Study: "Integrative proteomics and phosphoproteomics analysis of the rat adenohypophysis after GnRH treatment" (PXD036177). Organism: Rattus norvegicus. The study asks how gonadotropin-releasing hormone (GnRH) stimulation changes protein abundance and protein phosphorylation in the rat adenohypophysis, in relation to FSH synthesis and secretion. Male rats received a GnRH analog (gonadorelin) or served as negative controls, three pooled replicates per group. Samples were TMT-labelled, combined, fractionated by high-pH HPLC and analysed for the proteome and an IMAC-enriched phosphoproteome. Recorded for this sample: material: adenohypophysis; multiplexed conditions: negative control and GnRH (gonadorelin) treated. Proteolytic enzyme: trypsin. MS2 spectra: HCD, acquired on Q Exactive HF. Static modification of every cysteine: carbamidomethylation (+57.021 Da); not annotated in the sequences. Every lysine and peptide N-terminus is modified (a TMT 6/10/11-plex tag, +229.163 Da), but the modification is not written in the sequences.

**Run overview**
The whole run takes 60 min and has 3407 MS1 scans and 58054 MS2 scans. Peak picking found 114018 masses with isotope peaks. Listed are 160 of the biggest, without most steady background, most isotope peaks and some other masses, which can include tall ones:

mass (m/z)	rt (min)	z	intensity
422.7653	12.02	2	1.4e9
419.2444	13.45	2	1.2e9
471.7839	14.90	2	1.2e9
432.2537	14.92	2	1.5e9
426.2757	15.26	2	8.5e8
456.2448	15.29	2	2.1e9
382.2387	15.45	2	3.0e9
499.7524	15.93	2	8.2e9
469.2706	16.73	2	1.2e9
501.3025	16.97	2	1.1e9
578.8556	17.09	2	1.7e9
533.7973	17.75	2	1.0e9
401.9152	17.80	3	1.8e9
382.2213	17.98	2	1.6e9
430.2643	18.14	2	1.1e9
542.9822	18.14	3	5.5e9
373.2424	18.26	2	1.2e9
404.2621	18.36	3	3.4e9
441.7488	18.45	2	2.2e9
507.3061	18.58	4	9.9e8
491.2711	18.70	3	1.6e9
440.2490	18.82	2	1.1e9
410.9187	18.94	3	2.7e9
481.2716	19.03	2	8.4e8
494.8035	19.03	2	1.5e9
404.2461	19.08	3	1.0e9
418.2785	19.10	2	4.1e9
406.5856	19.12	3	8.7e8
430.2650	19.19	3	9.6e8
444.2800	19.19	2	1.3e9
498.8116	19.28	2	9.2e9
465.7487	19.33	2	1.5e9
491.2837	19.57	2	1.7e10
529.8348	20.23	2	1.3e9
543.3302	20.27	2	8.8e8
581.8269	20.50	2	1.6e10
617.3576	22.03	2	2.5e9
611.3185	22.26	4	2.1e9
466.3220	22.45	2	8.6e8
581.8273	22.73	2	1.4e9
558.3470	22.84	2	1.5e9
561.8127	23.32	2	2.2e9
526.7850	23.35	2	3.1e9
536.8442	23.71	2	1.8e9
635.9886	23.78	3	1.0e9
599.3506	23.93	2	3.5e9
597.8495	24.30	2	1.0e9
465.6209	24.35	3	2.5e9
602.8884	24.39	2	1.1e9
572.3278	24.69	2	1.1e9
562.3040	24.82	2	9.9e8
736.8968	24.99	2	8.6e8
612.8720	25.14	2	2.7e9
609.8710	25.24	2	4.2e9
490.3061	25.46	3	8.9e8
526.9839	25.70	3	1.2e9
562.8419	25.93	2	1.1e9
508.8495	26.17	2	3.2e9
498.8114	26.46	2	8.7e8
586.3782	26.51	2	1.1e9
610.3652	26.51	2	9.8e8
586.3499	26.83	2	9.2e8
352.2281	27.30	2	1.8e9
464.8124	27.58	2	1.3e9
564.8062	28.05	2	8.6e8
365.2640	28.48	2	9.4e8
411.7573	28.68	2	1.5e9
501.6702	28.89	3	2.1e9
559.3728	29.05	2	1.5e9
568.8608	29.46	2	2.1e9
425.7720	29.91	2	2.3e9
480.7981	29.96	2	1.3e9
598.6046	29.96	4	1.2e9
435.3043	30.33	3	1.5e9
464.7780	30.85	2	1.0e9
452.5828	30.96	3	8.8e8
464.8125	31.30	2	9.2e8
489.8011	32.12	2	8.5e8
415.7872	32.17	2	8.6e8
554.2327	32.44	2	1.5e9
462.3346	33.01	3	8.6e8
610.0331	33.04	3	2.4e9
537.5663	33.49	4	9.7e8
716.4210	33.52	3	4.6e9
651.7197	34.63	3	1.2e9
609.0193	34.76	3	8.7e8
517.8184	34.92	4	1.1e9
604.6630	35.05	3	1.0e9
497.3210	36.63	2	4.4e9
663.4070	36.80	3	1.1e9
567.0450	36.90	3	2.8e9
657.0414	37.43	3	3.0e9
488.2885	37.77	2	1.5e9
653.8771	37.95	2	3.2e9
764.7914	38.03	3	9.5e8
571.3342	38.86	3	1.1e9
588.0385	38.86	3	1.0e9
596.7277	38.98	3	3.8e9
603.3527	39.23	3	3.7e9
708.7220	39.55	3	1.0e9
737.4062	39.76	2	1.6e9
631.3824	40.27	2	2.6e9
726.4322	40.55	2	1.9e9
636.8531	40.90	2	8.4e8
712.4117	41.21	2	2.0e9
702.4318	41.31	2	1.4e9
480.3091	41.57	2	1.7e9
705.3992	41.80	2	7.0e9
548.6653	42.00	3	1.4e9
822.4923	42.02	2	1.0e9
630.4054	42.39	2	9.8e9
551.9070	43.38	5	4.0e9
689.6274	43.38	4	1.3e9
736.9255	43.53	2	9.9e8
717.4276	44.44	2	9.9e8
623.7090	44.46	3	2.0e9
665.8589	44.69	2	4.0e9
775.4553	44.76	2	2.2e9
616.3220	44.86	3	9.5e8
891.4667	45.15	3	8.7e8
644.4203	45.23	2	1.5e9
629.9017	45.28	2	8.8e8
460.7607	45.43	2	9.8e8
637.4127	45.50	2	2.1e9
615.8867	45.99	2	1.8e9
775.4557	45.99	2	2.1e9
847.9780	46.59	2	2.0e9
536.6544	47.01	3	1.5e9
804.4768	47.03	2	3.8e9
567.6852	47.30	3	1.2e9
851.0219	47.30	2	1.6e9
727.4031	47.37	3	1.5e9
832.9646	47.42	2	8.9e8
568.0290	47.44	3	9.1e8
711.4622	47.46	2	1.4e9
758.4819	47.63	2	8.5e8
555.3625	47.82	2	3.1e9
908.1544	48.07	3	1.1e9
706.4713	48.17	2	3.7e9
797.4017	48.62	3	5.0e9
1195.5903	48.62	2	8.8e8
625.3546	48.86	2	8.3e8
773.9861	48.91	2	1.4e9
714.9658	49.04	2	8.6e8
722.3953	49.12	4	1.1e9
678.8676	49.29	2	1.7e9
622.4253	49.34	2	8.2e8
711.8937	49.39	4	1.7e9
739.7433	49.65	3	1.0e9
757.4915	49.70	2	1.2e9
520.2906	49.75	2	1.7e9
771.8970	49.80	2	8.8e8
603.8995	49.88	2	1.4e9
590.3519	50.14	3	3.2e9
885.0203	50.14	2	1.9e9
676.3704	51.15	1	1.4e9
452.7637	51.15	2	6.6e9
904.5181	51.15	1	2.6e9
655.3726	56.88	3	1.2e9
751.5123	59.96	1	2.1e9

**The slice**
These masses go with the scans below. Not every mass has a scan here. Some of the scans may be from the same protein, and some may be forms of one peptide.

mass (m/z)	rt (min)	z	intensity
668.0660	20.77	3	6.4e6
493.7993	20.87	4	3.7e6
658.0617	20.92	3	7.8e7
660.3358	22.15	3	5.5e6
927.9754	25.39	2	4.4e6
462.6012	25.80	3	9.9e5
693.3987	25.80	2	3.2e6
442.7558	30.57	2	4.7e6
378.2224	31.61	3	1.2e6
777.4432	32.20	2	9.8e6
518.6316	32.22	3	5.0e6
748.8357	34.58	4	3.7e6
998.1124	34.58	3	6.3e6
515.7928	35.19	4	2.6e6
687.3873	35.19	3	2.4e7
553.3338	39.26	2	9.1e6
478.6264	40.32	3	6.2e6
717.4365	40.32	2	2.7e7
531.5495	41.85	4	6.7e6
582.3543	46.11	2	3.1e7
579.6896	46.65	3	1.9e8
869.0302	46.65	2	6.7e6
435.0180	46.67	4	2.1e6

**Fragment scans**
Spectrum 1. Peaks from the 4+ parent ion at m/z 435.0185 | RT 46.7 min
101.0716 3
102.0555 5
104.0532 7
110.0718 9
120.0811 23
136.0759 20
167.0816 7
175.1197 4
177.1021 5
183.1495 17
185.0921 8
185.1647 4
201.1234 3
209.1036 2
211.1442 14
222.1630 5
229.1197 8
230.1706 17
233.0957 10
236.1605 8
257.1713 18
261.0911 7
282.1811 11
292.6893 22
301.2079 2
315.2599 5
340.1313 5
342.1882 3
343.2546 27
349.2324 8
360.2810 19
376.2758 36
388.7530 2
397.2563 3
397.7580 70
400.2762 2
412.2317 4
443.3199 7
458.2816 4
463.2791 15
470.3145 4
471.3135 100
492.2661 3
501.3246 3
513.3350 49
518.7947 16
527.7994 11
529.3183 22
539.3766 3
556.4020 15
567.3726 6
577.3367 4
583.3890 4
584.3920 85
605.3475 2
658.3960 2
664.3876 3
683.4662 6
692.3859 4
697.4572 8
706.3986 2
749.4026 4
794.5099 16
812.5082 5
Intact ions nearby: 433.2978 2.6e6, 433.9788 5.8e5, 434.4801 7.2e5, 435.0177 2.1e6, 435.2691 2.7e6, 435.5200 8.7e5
Ion assignments:
376.2758  y1
513.3350  y2
257.1713  y2++
292.6893  y3++
697.4572  y4
349.2324  y4++
794.5099  y5
397.7580  y5++
463.2791  y6++
527.7994  y7++
577.3367  y8++
343.2546  b1
471.3135  b2
584.3920  b3
683.4662  b4
812.5082  b5
518.7947  y7-H2O++
567.3726  b3-NH3
315.2599  a1
443.3199  a2
556.4020  a3
183.1495  PL-CO internal
201.1234  VE-CO internal
209.1036  AH internal
211.1442  PL internal
229.1197  VE internal
233.0957  EM-CO internal
261.0911  EM internal
282.1811  PLA internal
101.0716  Q immonium
102.0555  E immonium
104.0532  M immonium
110.0718  H immonium
230.1706  intact tag
ID: LQLVEMPLAHK, confident, 99%

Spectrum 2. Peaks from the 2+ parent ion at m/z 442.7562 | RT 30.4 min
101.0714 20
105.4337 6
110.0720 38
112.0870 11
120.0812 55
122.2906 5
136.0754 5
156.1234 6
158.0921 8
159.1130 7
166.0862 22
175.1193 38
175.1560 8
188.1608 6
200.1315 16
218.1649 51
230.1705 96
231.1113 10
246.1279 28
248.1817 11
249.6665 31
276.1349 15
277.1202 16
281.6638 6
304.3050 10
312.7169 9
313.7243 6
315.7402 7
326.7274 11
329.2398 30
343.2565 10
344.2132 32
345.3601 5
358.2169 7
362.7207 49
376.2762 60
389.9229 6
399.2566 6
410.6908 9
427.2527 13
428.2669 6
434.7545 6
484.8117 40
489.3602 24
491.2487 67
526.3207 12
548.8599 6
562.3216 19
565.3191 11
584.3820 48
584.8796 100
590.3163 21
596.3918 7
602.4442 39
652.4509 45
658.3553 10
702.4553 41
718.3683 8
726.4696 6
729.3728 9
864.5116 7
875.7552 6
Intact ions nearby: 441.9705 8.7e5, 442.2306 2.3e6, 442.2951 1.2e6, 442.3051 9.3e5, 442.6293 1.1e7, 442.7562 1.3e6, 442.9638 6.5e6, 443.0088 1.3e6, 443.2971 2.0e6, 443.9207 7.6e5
Ion assignments: no ion series assigned
ID: none found

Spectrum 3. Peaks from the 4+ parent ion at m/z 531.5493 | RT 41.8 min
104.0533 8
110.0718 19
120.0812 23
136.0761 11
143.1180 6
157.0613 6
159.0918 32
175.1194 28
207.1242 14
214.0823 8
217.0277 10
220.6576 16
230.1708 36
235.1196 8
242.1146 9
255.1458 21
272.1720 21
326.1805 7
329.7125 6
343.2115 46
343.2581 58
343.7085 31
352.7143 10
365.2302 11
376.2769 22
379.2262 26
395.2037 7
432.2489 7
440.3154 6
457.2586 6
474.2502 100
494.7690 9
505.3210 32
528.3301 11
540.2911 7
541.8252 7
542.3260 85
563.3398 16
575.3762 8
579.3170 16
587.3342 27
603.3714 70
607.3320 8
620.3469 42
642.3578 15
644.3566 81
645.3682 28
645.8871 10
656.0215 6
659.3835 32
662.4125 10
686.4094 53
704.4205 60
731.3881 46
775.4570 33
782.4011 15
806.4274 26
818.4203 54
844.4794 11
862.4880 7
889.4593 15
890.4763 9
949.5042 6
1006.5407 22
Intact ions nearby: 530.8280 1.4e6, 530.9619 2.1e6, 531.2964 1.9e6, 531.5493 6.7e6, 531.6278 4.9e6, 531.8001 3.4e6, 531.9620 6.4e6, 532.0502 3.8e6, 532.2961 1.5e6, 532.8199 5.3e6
Ion assignments:
376.2769  y1
505.3210  y2
620.3469  y3
806.4274  y4
432.2489  b2
579.3170  b3
542.3260  b5++
659.3835  b7++
540.2911  b9+++
395.2037  y4-NH3++
104.0533  M immonium
110.0718  H immonium
120.0812  F immonium
159.0918  W immonium
230.1708  intact tag
ID: AMFFKPHWDEK, confident, 99%

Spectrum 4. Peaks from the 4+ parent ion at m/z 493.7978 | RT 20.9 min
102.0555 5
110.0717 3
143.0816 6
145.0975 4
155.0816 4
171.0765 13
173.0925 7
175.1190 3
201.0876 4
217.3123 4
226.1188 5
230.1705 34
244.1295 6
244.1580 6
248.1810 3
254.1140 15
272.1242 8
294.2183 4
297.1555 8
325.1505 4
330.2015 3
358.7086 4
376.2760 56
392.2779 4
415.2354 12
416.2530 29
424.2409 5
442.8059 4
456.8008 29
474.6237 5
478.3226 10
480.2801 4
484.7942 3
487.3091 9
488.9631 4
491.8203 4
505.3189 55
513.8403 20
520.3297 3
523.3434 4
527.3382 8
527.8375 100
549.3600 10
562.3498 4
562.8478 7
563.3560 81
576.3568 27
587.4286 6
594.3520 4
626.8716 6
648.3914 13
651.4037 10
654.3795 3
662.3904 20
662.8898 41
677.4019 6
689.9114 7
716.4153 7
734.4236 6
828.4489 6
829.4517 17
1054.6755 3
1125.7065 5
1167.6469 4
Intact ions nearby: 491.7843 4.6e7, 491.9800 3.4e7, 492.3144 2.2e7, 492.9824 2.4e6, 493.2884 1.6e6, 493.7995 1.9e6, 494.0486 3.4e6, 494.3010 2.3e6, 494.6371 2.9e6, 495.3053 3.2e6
Ion assignments:
376.2760  y1
505.3189  y2
576.3568  y3
677.4019  y4
734.4236  y5
424.2409  y6++
587.4286  b1
294.2183  b1++
392.2779  b3++
456.8008  b4++
1054.6755  b6
527.8375  b6++
1125.7065  b7
563.3560  b7++
648.3914  b9++
487.3091  y2-H2O
244.1580  y2-H2O++
330.2015  y4-H2O++
716.4153  y5-H2O
358.7086  y5-H2O++
415.2354  y6-H2O++
689.9114  b10-H2O++
143.0816  AA internal
145.0975  TA-CO internal
155.0816  TA-H2O internal
171.0765  P[+15.9949]G internal
173.0925  TA internal
201.0876  EA internal
254.1140  EAA-H2O internal
272.1242  EAA internal
102.0555  E immonium
230.1705  intact tag
ID: KPVEAAAP[+15.9949]GTAEK, likely, 75%

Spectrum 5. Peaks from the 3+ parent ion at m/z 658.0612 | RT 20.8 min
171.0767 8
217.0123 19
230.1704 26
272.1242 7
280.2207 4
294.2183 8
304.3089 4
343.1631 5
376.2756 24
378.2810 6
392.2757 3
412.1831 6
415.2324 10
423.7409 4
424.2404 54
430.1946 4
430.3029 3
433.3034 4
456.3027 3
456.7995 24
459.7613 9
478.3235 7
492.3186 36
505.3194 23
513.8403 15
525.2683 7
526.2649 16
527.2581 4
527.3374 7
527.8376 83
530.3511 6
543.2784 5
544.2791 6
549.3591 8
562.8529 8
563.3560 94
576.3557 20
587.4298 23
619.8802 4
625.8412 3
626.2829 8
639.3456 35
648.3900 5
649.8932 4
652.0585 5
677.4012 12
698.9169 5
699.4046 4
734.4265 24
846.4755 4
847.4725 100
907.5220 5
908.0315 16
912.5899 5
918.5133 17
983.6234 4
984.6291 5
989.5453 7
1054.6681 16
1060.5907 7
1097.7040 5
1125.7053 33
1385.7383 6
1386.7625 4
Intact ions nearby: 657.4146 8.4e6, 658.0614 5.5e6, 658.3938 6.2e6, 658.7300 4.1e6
Ion assignments:
376.2756  y1
505.3194  y2
576.3557  y3
677.4012  y4
734.4265  y5
847.4725  y6
424.2404  y6++
918.5133  y7
459.7613  y7++
989.5453  y8
1060.5907  y9
1385.7383  y12
587.4298  b1
294.2183  b1++
392.2757  b3++
912.5899  b4
456.7995  b4++
983.6234  b5
492.3186  b5++
1054.6681  b6
527.8376  b6++
1125.7053  b7
563.3560  b7++
619.8802  b8++
648.3900  b9++
698.9169  b10++
415.2324  y6-H2O++
1097.7040  a7
652.0585  precursor-H2O+++
171.0767  P[+15.9949]G internal
272.1242  EAA internal
343.1631  EAAA internal
230.1704  intact tag
ID: KPVEAAAP[+15.9949]GTAEK, probable, 90%

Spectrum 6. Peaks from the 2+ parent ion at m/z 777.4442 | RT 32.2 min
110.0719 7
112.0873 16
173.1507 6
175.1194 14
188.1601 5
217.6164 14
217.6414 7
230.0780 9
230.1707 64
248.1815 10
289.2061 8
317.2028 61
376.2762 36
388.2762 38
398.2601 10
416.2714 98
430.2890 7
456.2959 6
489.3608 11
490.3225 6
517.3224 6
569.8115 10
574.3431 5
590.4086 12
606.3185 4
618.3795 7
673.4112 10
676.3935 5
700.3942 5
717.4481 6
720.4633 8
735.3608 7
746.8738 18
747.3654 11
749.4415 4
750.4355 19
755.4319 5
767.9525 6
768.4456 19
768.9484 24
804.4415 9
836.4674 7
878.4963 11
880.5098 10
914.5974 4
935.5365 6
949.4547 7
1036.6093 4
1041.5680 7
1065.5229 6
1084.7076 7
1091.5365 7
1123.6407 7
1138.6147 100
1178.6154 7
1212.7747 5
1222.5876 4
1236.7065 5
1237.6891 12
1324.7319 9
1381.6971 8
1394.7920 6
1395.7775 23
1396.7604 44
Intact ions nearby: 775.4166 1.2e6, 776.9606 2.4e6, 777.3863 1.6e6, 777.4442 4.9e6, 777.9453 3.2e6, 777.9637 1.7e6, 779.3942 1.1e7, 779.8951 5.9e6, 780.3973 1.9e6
Ion assignments:
376.2762  y1
489.3608  y2
590.4086  y3
750.4355  y4
878.4963  y5
1041.5680  y6
1138.6147  y7
569.8115  y7++
1237.6891  y8
317.2028  b1
416.2714  b2
676.3935  b4
804.4415  b5
1065.5229  b7
1178.6154  b8
398.2601  b2-H2O
289.2061  a1
388.2762  a2
768.4456  precursor-H2O++
230.1707  intact tag
768.9484  precursor-H2O++ isotope
ID: SVPYQCTLK, confident, 99%
Probably mixed in: SISGVYVQNK (2+), giving b2 430.2890, y2 490.3225, b3 517.3224, b4 574.3431, y3 618.3795, b5 673.4112, y4 717.4481, b6 836.4674, y5 880.5098, b7 935.5365

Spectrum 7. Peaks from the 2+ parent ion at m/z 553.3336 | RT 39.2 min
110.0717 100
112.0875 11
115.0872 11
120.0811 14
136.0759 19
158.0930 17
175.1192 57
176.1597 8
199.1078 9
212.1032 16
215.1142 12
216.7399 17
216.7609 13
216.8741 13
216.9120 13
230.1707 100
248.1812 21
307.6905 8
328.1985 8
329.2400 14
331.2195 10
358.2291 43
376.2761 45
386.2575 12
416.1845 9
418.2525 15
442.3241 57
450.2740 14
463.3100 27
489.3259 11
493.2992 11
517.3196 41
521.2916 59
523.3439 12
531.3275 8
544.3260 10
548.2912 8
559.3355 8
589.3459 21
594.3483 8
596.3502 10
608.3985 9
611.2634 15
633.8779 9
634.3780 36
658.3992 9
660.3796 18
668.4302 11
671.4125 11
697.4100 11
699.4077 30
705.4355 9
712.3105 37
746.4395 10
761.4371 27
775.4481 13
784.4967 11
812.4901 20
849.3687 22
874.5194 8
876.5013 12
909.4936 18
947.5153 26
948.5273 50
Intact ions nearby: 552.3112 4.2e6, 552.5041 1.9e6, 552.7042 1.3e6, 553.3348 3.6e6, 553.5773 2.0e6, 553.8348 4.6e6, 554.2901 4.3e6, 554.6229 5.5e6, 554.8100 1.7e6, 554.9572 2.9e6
Ion assignments:
175.1192  y1
589.3459  y5
775.4481  y7
331.2195  b1
418.2525  b2
517.3196  b3
761.4371  b5
874.5194  b6
158.0930  y1-NH3
215.1142  y2-NH3
328.1985  y3-NH3
489.3259  a3
544.3260  precursor-H2O++
112.0875  R-NH3 immonium
120.0811  F immonium
230.1707  intact tag
ID: TSVPFLGR, confident, 99%

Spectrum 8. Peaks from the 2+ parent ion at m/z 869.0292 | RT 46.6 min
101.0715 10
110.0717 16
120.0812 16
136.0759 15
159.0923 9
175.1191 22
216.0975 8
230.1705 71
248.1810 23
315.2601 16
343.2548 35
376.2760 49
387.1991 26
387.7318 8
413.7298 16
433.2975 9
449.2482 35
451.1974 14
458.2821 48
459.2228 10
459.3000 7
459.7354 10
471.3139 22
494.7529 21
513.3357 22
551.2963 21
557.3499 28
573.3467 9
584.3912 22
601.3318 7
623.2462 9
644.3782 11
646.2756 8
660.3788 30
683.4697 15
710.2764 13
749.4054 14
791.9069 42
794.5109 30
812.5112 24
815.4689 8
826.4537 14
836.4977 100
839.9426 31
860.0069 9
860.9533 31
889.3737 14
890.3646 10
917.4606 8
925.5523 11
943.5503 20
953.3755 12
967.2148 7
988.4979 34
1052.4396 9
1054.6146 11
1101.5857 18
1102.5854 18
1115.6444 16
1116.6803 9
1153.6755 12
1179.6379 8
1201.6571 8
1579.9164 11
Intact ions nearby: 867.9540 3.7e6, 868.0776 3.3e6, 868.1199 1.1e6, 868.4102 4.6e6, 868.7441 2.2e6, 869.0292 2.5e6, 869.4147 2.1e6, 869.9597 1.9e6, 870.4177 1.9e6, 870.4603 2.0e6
Same neutral mass as scan 1, at another charge and at about the same time. Shared peaks include that scan's b1, b2, b4, b5, y1, y2 and y5.
Ion assignments:
376.2760  y1
513.3357  y2
794.5109  y5
925.5523  y6
343.2548  b1
471.3139  b2
683.4697  b4
812.5112  b5
943.5503  b6
315.2601  a1
101.0715  Q immonium
110.0717  H immonium
230.1705  intact tag
ID: LQLVEMPLAHK, confident, 99%

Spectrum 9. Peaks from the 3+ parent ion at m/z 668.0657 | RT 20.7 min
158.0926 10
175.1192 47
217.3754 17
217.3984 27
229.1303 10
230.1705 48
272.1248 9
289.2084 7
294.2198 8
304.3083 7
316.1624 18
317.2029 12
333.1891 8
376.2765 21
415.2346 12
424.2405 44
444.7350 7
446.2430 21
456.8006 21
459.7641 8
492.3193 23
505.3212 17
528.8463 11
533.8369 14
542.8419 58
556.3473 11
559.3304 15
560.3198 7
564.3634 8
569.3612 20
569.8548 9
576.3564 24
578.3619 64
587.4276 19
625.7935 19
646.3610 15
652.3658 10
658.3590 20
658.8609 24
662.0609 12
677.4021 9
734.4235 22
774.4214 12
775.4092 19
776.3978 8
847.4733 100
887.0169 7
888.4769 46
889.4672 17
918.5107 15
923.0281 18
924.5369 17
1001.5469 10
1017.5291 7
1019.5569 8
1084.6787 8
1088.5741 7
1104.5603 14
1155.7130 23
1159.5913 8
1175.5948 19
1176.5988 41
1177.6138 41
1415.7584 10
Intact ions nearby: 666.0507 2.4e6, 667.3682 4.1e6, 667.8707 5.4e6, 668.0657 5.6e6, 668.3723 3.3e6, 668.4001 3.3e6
Ion assignments:
376.2765  y1
505.3212  y2
576.3564  y3
677.4021  y4
734.4235  y5
847.4733  y6
424.2405  y6++
918.5107  y7
459.7641  y7++
1019.5569  y8
1415.7584  y12
587.4276  b1
294.2198  b1++
456.8006  b4++
492.3193  b5++
1084.6787  b6
542.8419  b6++
1155.7130  b7
578.3619  b7++
559.3304  y3-NH3
415.2346  y6-H2O++
1001.5469  y8-H2O
533.8369  b6-H2O++
569.3612  b7-H2O++
662.0609  precursor-H2O+++
272.1248  P[+15.9949]GT internal
230.1705  intact tag
ID: KPVEATAP[+15.9949]GTAEK, probable, 90%

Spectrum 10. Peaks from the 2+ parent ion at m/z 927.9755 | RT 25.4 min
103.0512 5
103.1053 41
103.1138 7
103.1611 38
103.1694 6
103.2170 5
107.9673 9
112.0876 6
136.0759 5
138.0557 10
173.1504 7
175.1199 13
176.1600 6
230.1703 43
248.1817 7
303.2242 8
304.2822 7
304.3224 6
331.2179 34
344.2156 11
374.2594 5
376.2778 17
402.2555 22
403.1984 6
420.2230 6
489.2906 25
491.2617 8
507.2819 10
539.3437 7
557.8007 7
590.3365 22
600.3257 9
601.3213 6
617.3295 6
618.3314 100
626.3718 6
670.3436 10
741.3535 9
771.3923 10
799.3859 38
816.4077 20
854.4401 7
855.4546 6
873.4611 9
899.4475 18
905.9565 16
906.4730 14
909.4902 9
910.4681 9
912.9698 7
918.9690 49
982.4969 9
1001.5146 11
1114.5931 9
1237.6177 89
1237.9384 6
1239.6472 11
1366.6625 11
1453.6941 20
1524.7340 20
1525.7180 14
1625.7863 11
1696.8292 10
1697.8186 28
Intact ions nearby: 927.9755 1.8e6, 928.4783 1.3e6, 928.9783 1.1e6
Ion assignments:
175.1199  y1
420.2230  y4
491.2617  y5
741.3535  y7
854.4401  y8
982.4969  y9
1237.6177  y12
1366.6625  y13
1453.6941  y14
1524.7340  y15
331.2179  b1
402.2555  b2
489.2906  b3
618.3314  b4
873.4611  b7
1001.5146  b8
1114.5931  b9
403.1984  y4-NH3
600.3257  b4-H2O
303.2242  a1
374.2594  a2
590.3365  a4
918.9690  precursor-H2O++
112.0876  R-NH3 immonium
136.0759  Y immonium
230.1703  intact tag
ID: TASEPSAQLSYASTGR, confident, 99%

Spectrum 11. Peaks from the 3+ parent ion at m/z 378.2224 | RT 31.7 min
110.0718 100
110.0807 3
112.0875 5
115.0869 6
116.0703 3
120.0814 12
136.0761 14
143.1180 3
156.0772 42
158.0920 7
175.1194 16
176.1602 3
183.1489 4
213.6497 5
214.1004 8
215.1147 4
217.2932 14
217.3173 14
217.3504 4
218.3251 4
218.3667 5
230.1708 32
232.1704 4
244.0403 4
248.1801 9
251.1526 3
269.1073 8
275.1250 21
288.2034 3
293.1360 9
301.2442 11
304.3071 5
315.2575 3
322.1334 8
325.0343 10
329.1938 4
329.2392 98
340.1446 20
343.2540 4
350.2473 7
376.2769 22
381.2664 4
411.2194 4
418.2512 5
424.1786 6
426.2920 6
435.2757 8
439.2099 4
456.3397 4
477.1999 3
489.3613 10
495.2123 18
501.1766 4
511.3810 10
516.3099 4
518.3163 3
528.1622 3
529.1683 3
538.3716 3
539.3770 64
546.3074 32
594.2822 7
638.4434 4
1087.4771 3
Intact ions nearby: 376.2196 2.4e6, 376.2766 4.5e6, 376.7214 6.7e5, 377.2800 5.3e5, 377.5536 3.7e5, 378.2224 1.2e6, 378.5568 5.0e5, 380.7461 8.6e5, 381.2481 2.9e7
Ion assignments:
156.0772  y1
293.1360  y2
424.1786  y3
495.2123  y4
594.2822  y5
329.2392  b1
426.2920  b2
539.3770  b3
638.4434  b4
275.1250  y2-H2O
477.1999  y4-H2O
301.2442  a1
511.3810  a3
269.1073  MH internal
340.1446  AMH internal
439.2099  VAMH internal
110.0718  H immonium
230.1708  intact tag
ID: VPLVAMHH, confident, 99%

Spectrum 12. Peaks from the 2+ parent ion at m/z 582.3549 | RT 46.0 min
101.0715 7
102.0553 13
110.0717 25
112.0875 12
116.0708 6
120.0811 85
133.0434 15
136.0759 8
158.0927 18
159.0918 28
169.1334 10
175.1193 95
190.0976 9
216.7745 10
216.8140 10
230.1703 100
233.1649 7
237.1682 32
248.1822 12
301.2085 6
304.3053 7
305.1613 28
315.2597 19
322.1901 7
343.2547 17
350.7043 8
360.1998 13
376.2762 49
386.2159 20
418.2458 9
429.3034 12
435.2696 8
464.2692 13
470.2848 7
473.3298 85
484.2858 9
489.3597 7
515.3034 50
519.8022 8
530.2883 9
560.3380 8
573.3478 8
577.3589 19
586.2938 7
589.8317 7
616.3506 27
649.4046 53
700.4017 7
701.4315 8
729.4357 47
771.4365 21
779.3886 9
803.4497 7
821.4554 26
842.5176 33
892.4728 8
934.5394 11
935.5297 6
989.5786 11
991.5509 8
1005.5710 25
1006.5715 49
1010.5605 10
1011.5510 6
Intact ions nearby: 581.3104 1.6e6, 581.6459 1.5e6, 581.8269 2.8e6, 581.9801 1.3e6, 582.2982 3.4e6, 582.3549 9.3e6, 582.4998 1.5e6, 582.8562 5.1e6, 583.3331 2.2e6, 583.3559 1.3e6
Ion assignments:
175.1193  y1
322.1901  y2
435.2696  y3
649.4046  y5
821.4554  y7
343.2547  b1
515.3034  b3
616.3506  b4
729.4357  b5
842.5176  b6
158.0927  y1-NH3
305.1613  y2-NH3
418.2458  y3-NH3
803.4497  y7-H2O
315.2597  a1
573.3478  precursor-H2O++
112.0875  R-NH3 immonium
120.0811  F immonium
230.1703  intact tag
ID: IGDTILFR, confident, 99%

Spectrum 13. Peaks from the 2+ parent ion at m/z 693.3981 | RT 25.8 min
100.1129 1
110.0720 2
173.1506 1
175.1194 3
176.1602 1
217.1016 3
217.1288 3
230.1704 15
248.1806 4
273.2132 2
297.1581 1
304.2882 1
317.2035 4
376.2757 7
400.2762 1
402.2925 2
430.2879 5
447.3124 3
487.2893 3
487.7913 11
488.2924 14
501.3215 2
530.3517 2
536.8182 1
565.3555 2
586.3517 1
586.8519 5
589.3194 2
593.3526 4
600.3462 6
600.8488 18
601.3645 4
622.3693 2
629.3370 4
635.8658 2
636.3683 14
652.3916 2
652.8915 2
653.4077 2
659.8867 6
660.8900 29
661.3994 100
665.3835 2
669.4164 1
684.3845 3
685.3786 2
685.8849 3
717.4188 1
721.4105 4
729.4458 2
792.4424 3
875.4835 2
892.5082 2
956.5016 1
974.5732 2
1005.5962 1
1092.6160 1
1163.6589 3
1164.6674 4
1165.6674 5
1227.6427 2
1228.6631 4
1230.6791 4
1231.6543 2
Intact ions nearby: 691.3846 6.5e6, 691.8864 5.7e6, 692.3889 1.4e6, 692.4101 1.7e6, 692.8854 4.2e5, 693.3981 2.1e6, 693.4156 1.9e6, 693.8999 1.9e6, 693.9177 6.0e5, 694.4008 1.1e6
Ion assignments:
376.2757  y1
447.3124  y2
665.3835  y4
956.5016  y6
317.2035  b1
430.2879  b2
593.3526  b3
721.4105  b4
792.4424  b5
530.3517  y3-CH4SO
729.4458  y5-CH4SO
892.5082  y6-CH4SO
1005.5962  y7-CH4SO
875.4835  b6-CH4SO
402.2925  a2
565.3555  a3
661.3994  precursor-CH4SO++
684.3845  precursor-H2O++
230.1704  intact tag
ID: SLYQAM[+15.9949]AK, probable, 90%

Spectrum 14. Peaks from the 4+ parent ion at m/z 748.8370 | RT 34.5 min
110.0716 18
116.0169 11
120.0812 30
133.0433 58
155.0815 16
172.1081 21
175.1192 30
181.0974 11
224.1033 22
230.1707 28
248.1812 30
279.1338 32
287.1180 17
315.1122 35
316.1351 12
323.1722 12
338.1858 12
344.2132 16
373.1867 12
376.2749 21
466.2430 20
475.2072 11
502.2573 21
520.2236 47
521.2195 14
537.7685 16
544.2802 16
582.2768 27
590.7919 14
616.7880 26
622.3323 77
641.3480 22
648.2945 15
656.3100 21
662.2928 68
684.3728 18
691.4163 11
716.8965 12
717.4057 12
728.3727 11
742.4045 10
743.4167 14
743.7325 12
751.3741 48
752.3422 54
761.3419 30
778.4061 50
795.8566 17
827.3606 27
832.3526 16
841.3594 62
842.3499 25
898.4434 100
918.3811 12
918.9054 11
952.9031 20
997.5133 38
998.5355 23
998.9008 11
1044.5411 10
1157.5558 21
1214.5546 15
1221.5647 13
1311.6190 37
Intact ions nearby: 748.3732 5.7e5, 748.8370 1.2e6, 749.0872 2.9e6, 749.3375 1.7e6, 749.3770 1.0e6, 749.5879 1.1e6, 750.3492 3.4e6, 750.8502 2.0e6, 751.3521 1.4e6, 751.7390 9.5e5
Ion assignments:
175.1192  y1
338.1858  y2
466.2430  y3
622.3323  y5
751.3741  y6
898.4434  y7
997.5133  y8
1214.5546  y10
1311.6190  y11
656.3100  y11++
344.2132  b1
641.3480  b4
778.4061  b5
502.2573  b8++
582.2768  b9++
662.2928  b10++
761.3419  b12++
841.3594  b13++
752.3422  b12-H2O++
832.3526  b13-H2O++
155.0815  PG internal
315.1122  CPG internal
110.0716  H immonium
120.0812  F immonium
133.0433  C(cam) immonium
230.1707  intact tag
ID: NPAEHPGACCPTCPGCVFEGVQYR, confident, 99%

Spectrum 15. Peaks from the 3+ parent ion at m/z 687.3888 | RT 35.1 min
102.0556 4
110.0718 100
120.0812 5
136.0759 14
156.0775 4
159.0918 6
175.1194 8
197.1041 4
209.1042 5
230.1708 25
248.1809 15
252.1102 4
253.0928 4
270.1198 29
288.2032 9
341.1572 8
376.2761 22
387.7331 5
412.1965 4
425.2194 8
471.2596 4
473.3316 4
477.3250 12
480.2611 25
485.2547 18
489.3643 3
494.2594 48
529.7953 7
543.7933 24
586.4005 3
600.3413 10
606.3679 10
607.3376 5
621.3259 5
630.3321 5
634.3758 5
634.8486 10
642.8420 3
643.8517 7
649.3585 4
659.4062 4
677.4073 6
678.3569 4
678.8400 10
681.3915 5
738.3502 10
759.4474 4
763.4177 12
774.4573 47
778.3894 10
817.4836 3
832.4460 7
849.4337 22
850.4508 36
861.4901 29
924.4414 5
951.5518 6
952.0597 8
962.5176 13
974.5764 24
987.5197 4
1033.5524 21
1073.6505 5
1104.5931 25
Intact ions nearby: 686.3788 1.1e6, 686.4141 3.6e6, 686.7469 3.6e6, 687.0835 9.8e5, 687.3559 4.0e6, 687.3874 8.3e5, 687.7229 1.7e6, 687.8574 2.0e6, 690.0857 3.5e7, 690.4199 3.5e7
Ion assignments:
376.2761  y1
477.3250  y2
606.3679  y3
677.4073  y4
774.4573  y5
387.7331  y5++
861.4901  y6
974.5764  y7
1073.6505  y8
634.3758  b4
763.4177  b5
850.4508  b6
987.5197  b7
494.2594  b7++
543.7933  b8++
600.3413  b9++
643.8517  b10++
832.4460  b6-H2O
485.2547  b7-H2O++
634.8486  b10-H2O++
681.3915  precursor-H2O+++
102.0556  E immonium
110.0718  H immonium
136.0759  Y immonium
230.1708  intact tag
ID: AYGIESHVLSPAETK, confident, 99%

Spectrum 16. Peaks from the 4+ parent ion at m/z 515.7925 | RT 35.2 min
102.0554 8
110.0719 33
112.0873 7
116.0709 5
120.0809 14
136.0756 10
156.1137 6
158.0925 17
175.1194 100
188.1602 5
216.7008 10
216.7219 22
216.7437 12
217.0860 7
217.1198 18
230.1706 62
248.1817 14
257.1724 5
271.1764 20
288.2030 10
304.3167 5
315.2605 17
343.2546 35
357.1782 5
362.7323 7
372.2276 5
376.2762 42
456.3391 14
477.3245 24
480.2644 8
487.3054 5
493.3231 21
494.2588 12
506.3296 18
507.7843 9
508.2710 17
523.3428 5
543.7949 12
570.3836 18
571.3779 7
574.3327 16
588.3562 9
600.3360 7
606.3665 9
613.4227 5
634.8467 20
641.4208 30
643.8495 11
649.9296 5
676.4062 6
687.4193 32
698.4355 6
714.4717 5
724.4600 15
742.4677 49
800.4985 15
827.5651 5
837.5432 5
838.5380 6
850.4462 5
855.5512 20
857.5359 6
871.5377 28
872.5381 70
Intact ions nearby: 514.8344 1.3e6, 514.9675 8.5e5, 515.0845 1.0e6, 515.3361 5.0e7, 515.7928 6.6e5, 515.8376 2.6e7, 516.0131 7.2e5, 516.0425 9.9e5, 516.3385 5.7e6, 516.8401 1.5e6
Same neutral mass as scan 15, in a different charge state and at about the same time. The peaks in common include scan 15's b6, b7++, b8++, b9++, b10++, y1, y2 and y3.
Ion assignments:
376.2762  y1
477.3245  y2
606.3665  y3
850.4462  b6
494.2588  b7++
543.7949  b8++
600.3360  b9++
643.8495  b10++
588.3562  y3-H2O
634.8467  b10-H2O++
102.0554  E immonium
110.0719  H immonium
136.0756  Y immonium
230.1706  intact tag
ID: AYGIESHVLSPAETK, confident, 99%

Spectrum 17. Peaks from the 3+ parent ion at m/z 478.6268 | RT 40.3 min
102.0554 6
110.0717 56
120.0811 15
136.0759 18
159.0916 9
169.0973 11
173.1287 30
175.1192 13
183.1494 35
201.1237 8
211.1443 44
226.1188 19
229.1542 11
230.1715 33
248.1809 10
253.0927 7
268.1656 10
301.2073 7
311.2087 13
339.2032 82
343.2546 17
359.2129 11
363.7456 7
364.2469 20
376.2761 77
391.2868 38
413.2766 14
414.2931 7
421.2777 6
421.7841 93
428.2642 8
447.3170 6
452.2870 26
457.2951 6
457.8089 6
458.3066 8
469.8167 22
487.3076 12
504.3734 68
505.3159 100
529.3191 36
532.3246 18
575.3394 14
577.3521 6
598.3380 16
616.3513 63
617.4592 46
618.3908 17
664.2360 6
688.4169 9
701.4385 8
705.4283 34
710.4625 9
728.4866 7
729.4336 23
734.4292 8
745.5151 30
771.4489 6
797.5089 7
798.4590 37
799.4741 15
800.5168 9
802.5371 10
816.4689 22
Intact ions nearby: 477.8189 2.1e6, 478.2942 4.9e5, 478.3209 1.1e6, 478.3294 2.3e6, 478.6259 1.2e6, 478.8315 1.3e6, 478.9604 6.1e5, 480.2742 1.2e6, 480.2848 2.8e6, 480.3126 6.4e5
Ion assignments:
376.2761  y1
505.3159  y2
705.4283  y4
301.2073  b1
414.2931  b2
529.3191  b3
616.3513  b4
729.4336  b5
816.4689  b6
487.3076  y2-H2O
688.4169  y4-NH3
800.5168  y5-H2O
598.3380  b4-H2O
798.4590  b6-H2O
701.4385  a5
102.0554  E immonium
230.1715  intact tag
ID: AIDSLSIEK, confident, 99%

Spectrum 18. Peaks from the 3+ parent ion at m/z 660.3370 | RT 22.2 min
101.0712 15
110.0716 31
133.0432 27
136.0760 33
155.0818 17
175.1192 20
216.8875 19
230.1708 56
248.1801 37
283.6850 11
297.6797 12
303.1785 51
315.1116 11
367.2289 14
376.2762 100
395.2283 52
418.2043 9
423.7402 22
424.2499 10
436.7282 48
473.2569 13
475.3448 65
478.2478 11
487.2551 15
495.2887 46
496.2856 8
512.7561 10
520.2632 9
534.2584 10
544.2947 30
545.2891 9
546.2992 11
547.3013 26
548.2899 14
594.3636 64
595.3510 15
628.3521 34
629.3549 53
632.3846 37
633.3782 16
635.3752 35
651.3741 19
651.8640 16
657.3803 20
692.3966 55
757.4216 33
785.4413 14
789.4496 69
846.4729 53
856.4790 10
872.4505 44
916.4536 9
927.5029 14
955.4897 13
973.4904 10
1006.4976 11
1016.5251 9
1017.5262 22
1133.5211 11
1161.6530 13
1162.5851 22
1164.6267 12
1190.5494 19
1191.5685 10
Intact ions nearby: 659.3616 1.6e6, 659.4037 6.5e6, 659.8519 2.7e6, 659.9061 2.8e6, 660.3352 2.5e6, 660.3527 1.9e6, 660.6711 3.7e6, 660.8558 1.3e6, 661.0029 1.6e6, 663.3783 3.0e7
Ion assignments:
376.2762  y1
475.3448  y2
635.3752  y3
692.3966  y4
789.4496  y5
395.2283  y5++
846.4729  y6
423.7402  y6++
1006.4976  y7
367.2289  b1
424.2499  b2
495.2887  b3
594.3636  b4
297.6797  b4++
757.4216  b5
872.4505  b6
436.7282  b6++
973.4904  b7
487.2551  b7++
1133.5211  b8
1190.5494  b9
955.4897  b7-H2O
478.2478  b7-H2O++
155.0818  GP internal
315.1116  CGP internal
110.0716  H immonium
133.0432  C(cam) immonium
136.0760  Y immonium
230.1708  intact tag
ID: HGAVYDTCGPGCVK, confident, 99%

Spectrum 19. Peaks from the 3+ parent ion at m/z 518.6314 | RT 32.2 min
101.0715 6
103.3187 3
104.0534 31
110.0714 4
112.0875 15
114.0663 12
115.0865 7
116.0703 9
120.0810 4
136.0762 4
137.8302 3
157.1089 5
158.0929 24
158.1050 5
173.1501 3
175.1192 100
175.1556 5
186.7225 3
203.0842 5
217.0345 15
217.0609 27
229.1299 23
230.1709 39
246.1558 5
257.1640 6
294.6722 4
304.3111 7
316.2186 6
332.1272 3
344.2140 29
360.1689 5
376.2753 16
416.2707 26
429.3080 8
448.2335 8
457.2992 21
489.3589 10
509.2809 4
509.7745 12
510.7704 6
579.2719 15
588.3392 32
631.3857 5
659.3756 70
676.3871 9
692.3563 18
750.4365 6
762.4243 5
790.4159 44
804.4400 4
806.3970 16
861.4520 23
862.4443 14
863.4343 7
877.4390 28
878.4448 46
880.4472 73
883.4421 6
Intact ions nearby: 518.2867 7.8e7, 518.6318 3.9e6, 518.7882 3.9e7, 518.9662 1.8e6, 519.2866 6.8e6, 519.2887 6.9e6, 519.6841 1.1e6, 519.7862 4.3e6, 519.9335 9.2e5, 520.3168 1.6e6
Same neutral mass as scan 6, in a different charge state and at about the same time. The peaks in common include that scan's b2, b4, b5, y1, y2 and y4.
Ion assignments:
376.2753  y1
489.3589  y2
750.4365  y4
416.2707  b2
676.3871  b4
804.4400  b5
101.0715  Q immonium
136.0762  Y immonium
230.1709  intact tag
ID: SVPYQCTLK, probable, 90%
Probably mixed in: NLMAMAR (2+), giving y1 175.1192, y2 246.1558, y4 448.2335, b2 457.2992, y5 579.2719, b3 588.3392, b4 659.3756, y6 692.3563, b5 790.4159, b6 861.4520

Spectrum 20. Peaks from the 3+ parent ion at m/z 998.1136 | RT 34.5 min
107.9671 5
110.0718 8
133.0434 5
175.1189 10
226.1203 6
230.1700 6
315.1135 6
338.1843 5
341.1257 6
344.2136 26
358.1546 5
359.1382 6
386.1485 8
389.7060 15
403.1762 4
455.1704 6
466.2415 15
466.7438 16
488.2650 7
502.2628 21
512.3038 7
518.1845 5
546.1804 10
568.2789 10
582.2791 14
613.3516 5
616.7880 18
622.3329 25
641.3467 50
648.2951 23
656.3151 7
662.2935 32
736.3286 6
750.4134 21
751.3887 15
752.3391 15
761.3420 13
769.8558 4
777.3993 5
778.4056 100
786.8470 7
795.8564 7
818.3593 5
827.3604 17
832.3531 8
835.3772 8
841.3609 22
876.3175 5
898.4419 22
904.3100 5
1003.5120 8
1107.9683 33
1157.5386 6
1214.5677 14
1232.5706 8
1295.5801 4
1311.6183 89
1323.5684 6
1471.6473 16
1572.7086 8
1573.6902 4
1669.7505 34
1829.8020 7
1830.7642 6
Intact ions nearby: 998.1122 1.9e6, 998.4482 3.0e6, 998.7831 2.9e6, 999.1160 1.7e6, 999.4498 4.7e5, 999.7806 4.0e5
Same neutral mass as scan 14, in a different charge state and at about the same time. The peaks in common include that scan's y1, y2, y3, y5, y7, y10, y11 and y11++.
Ion assignments:
175.1189  y1
338.1843  y2
466.2415  y3
622.3329  y5
898.4419  y7
1157.5386  y9
1214.5677  y10
1311.6183  y11
656.3151  y11++
1471.6473  y12
736.3286  y12++
1572.7086  y13
786.8470  y13++
1669.7505  y14
835.3772  y14++
1107.9683  y19++
344.2136  b1
512.3038  b3
641.3467  b4
778.4056  b5
389.7060  b5++
466.7438  b7++
1003.5120  b8
502.2628  b8++
582.2791  b9++
1323.5684  b10
662.2935  b10++
761.3420  b12++
841.3609  b13++
752.3391  b12-H2O++
832.3531  b13-H2O++
613.3516  a4
750.4134  a5
1295.5801  a10
226.1203  PGA internal
315.1135  CPG internal
341.1257  CPT-H2O internal
359.1382  CPT internal
386.1485  PGAC internal
546.1804  PGACC internal
110.0718  H immonium
133.0434  C(cam) immonium
230.1700  intact tag
ID: NPAEHPGACCPTCPGCVFEGVQYR, confident, 99%

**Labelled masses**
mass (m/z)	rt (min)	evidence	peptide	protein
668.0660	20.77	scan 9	KPVEATAP[+15.9949]GTAEK	a variant or close relative of Serpinh1
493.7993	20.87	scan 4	KPVEAAAP[+15.9949]GTAEK (uncertain)	Serpinh1, if the peptide is right
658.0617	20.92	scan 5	KPVEAAAP[+15.9949]GTAEK	Serpinh1
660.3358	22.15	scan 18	HGAVYDTCGPGCVK	Bmper
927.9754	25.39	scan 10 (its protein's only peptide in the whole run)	TASEPSAQLSYASTGR	Exoc4 (rests on one peptide)
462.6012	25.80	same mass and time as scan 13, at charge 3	SLYQAM[+15.9949]AK	Serpinh1
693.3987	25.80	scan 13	SLYQAM[+15.9949]AK	Serpinh1
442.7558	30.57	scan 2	unassigned	-
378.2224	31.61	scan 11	VPLVAMHH	Sardh
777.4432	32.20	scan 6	SVPYQCTLK	Sardh
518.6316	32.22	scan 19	SVPYQCTLK	Sardh
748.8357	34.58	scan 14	NPAEHPGACCPTCPGCVFEGVQYR	Bmper
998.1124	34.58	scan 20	NPAEHPGACCPTCPGCVFEGVQYR	Bmper
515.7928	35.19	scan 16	AYGIESHVLSPAETK	Sardh
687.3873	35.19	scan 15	AYGIESHVLSPAETK	Sardh
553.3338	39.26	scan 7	TSVPFLGR	Sardh
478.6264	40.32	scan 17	AIDSLSIEK	Sardh
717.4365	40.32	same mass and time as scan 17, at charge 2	AIDSLSIEK	Sardh
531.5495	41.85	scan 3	AMFFKPHWDEK	Serpinh1
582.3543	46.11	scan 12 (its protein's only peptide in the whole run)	IGDTILFR	Cyb5r2 (rests on one peptide)
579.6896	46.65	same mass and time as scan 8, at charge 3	LQLVEMPLAHK	Serpinh1
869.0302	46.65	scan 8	LQLVEMPLAHK	Serpinh1
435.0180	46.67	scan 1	LQLVEMPLAHK	Serpinh1

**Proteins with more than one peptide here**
- Scans 1, 3, 5, 8, 9 and 13: 5 peptides of Serpin H1 (Serpinh1, P29457) or of its close relatives. Scan 4 may belong here too.
- Scans 6, 7, 11, 15, 16, 17 and 19: 5 peptides of Sarcosine dehydrogenase, mitochondrial (Sardh, Q64380). These scans cover residues 39-47, 175-189, 287-294, 768-776 and 804-811 of its 919 residues.
- Scans 14, 18 and 20: 2 peptides of BMP-binding endothelial regulator protein (Bmper, A6JYA2). These scans cover residues 151-174 and 631-644 of its 685 residues.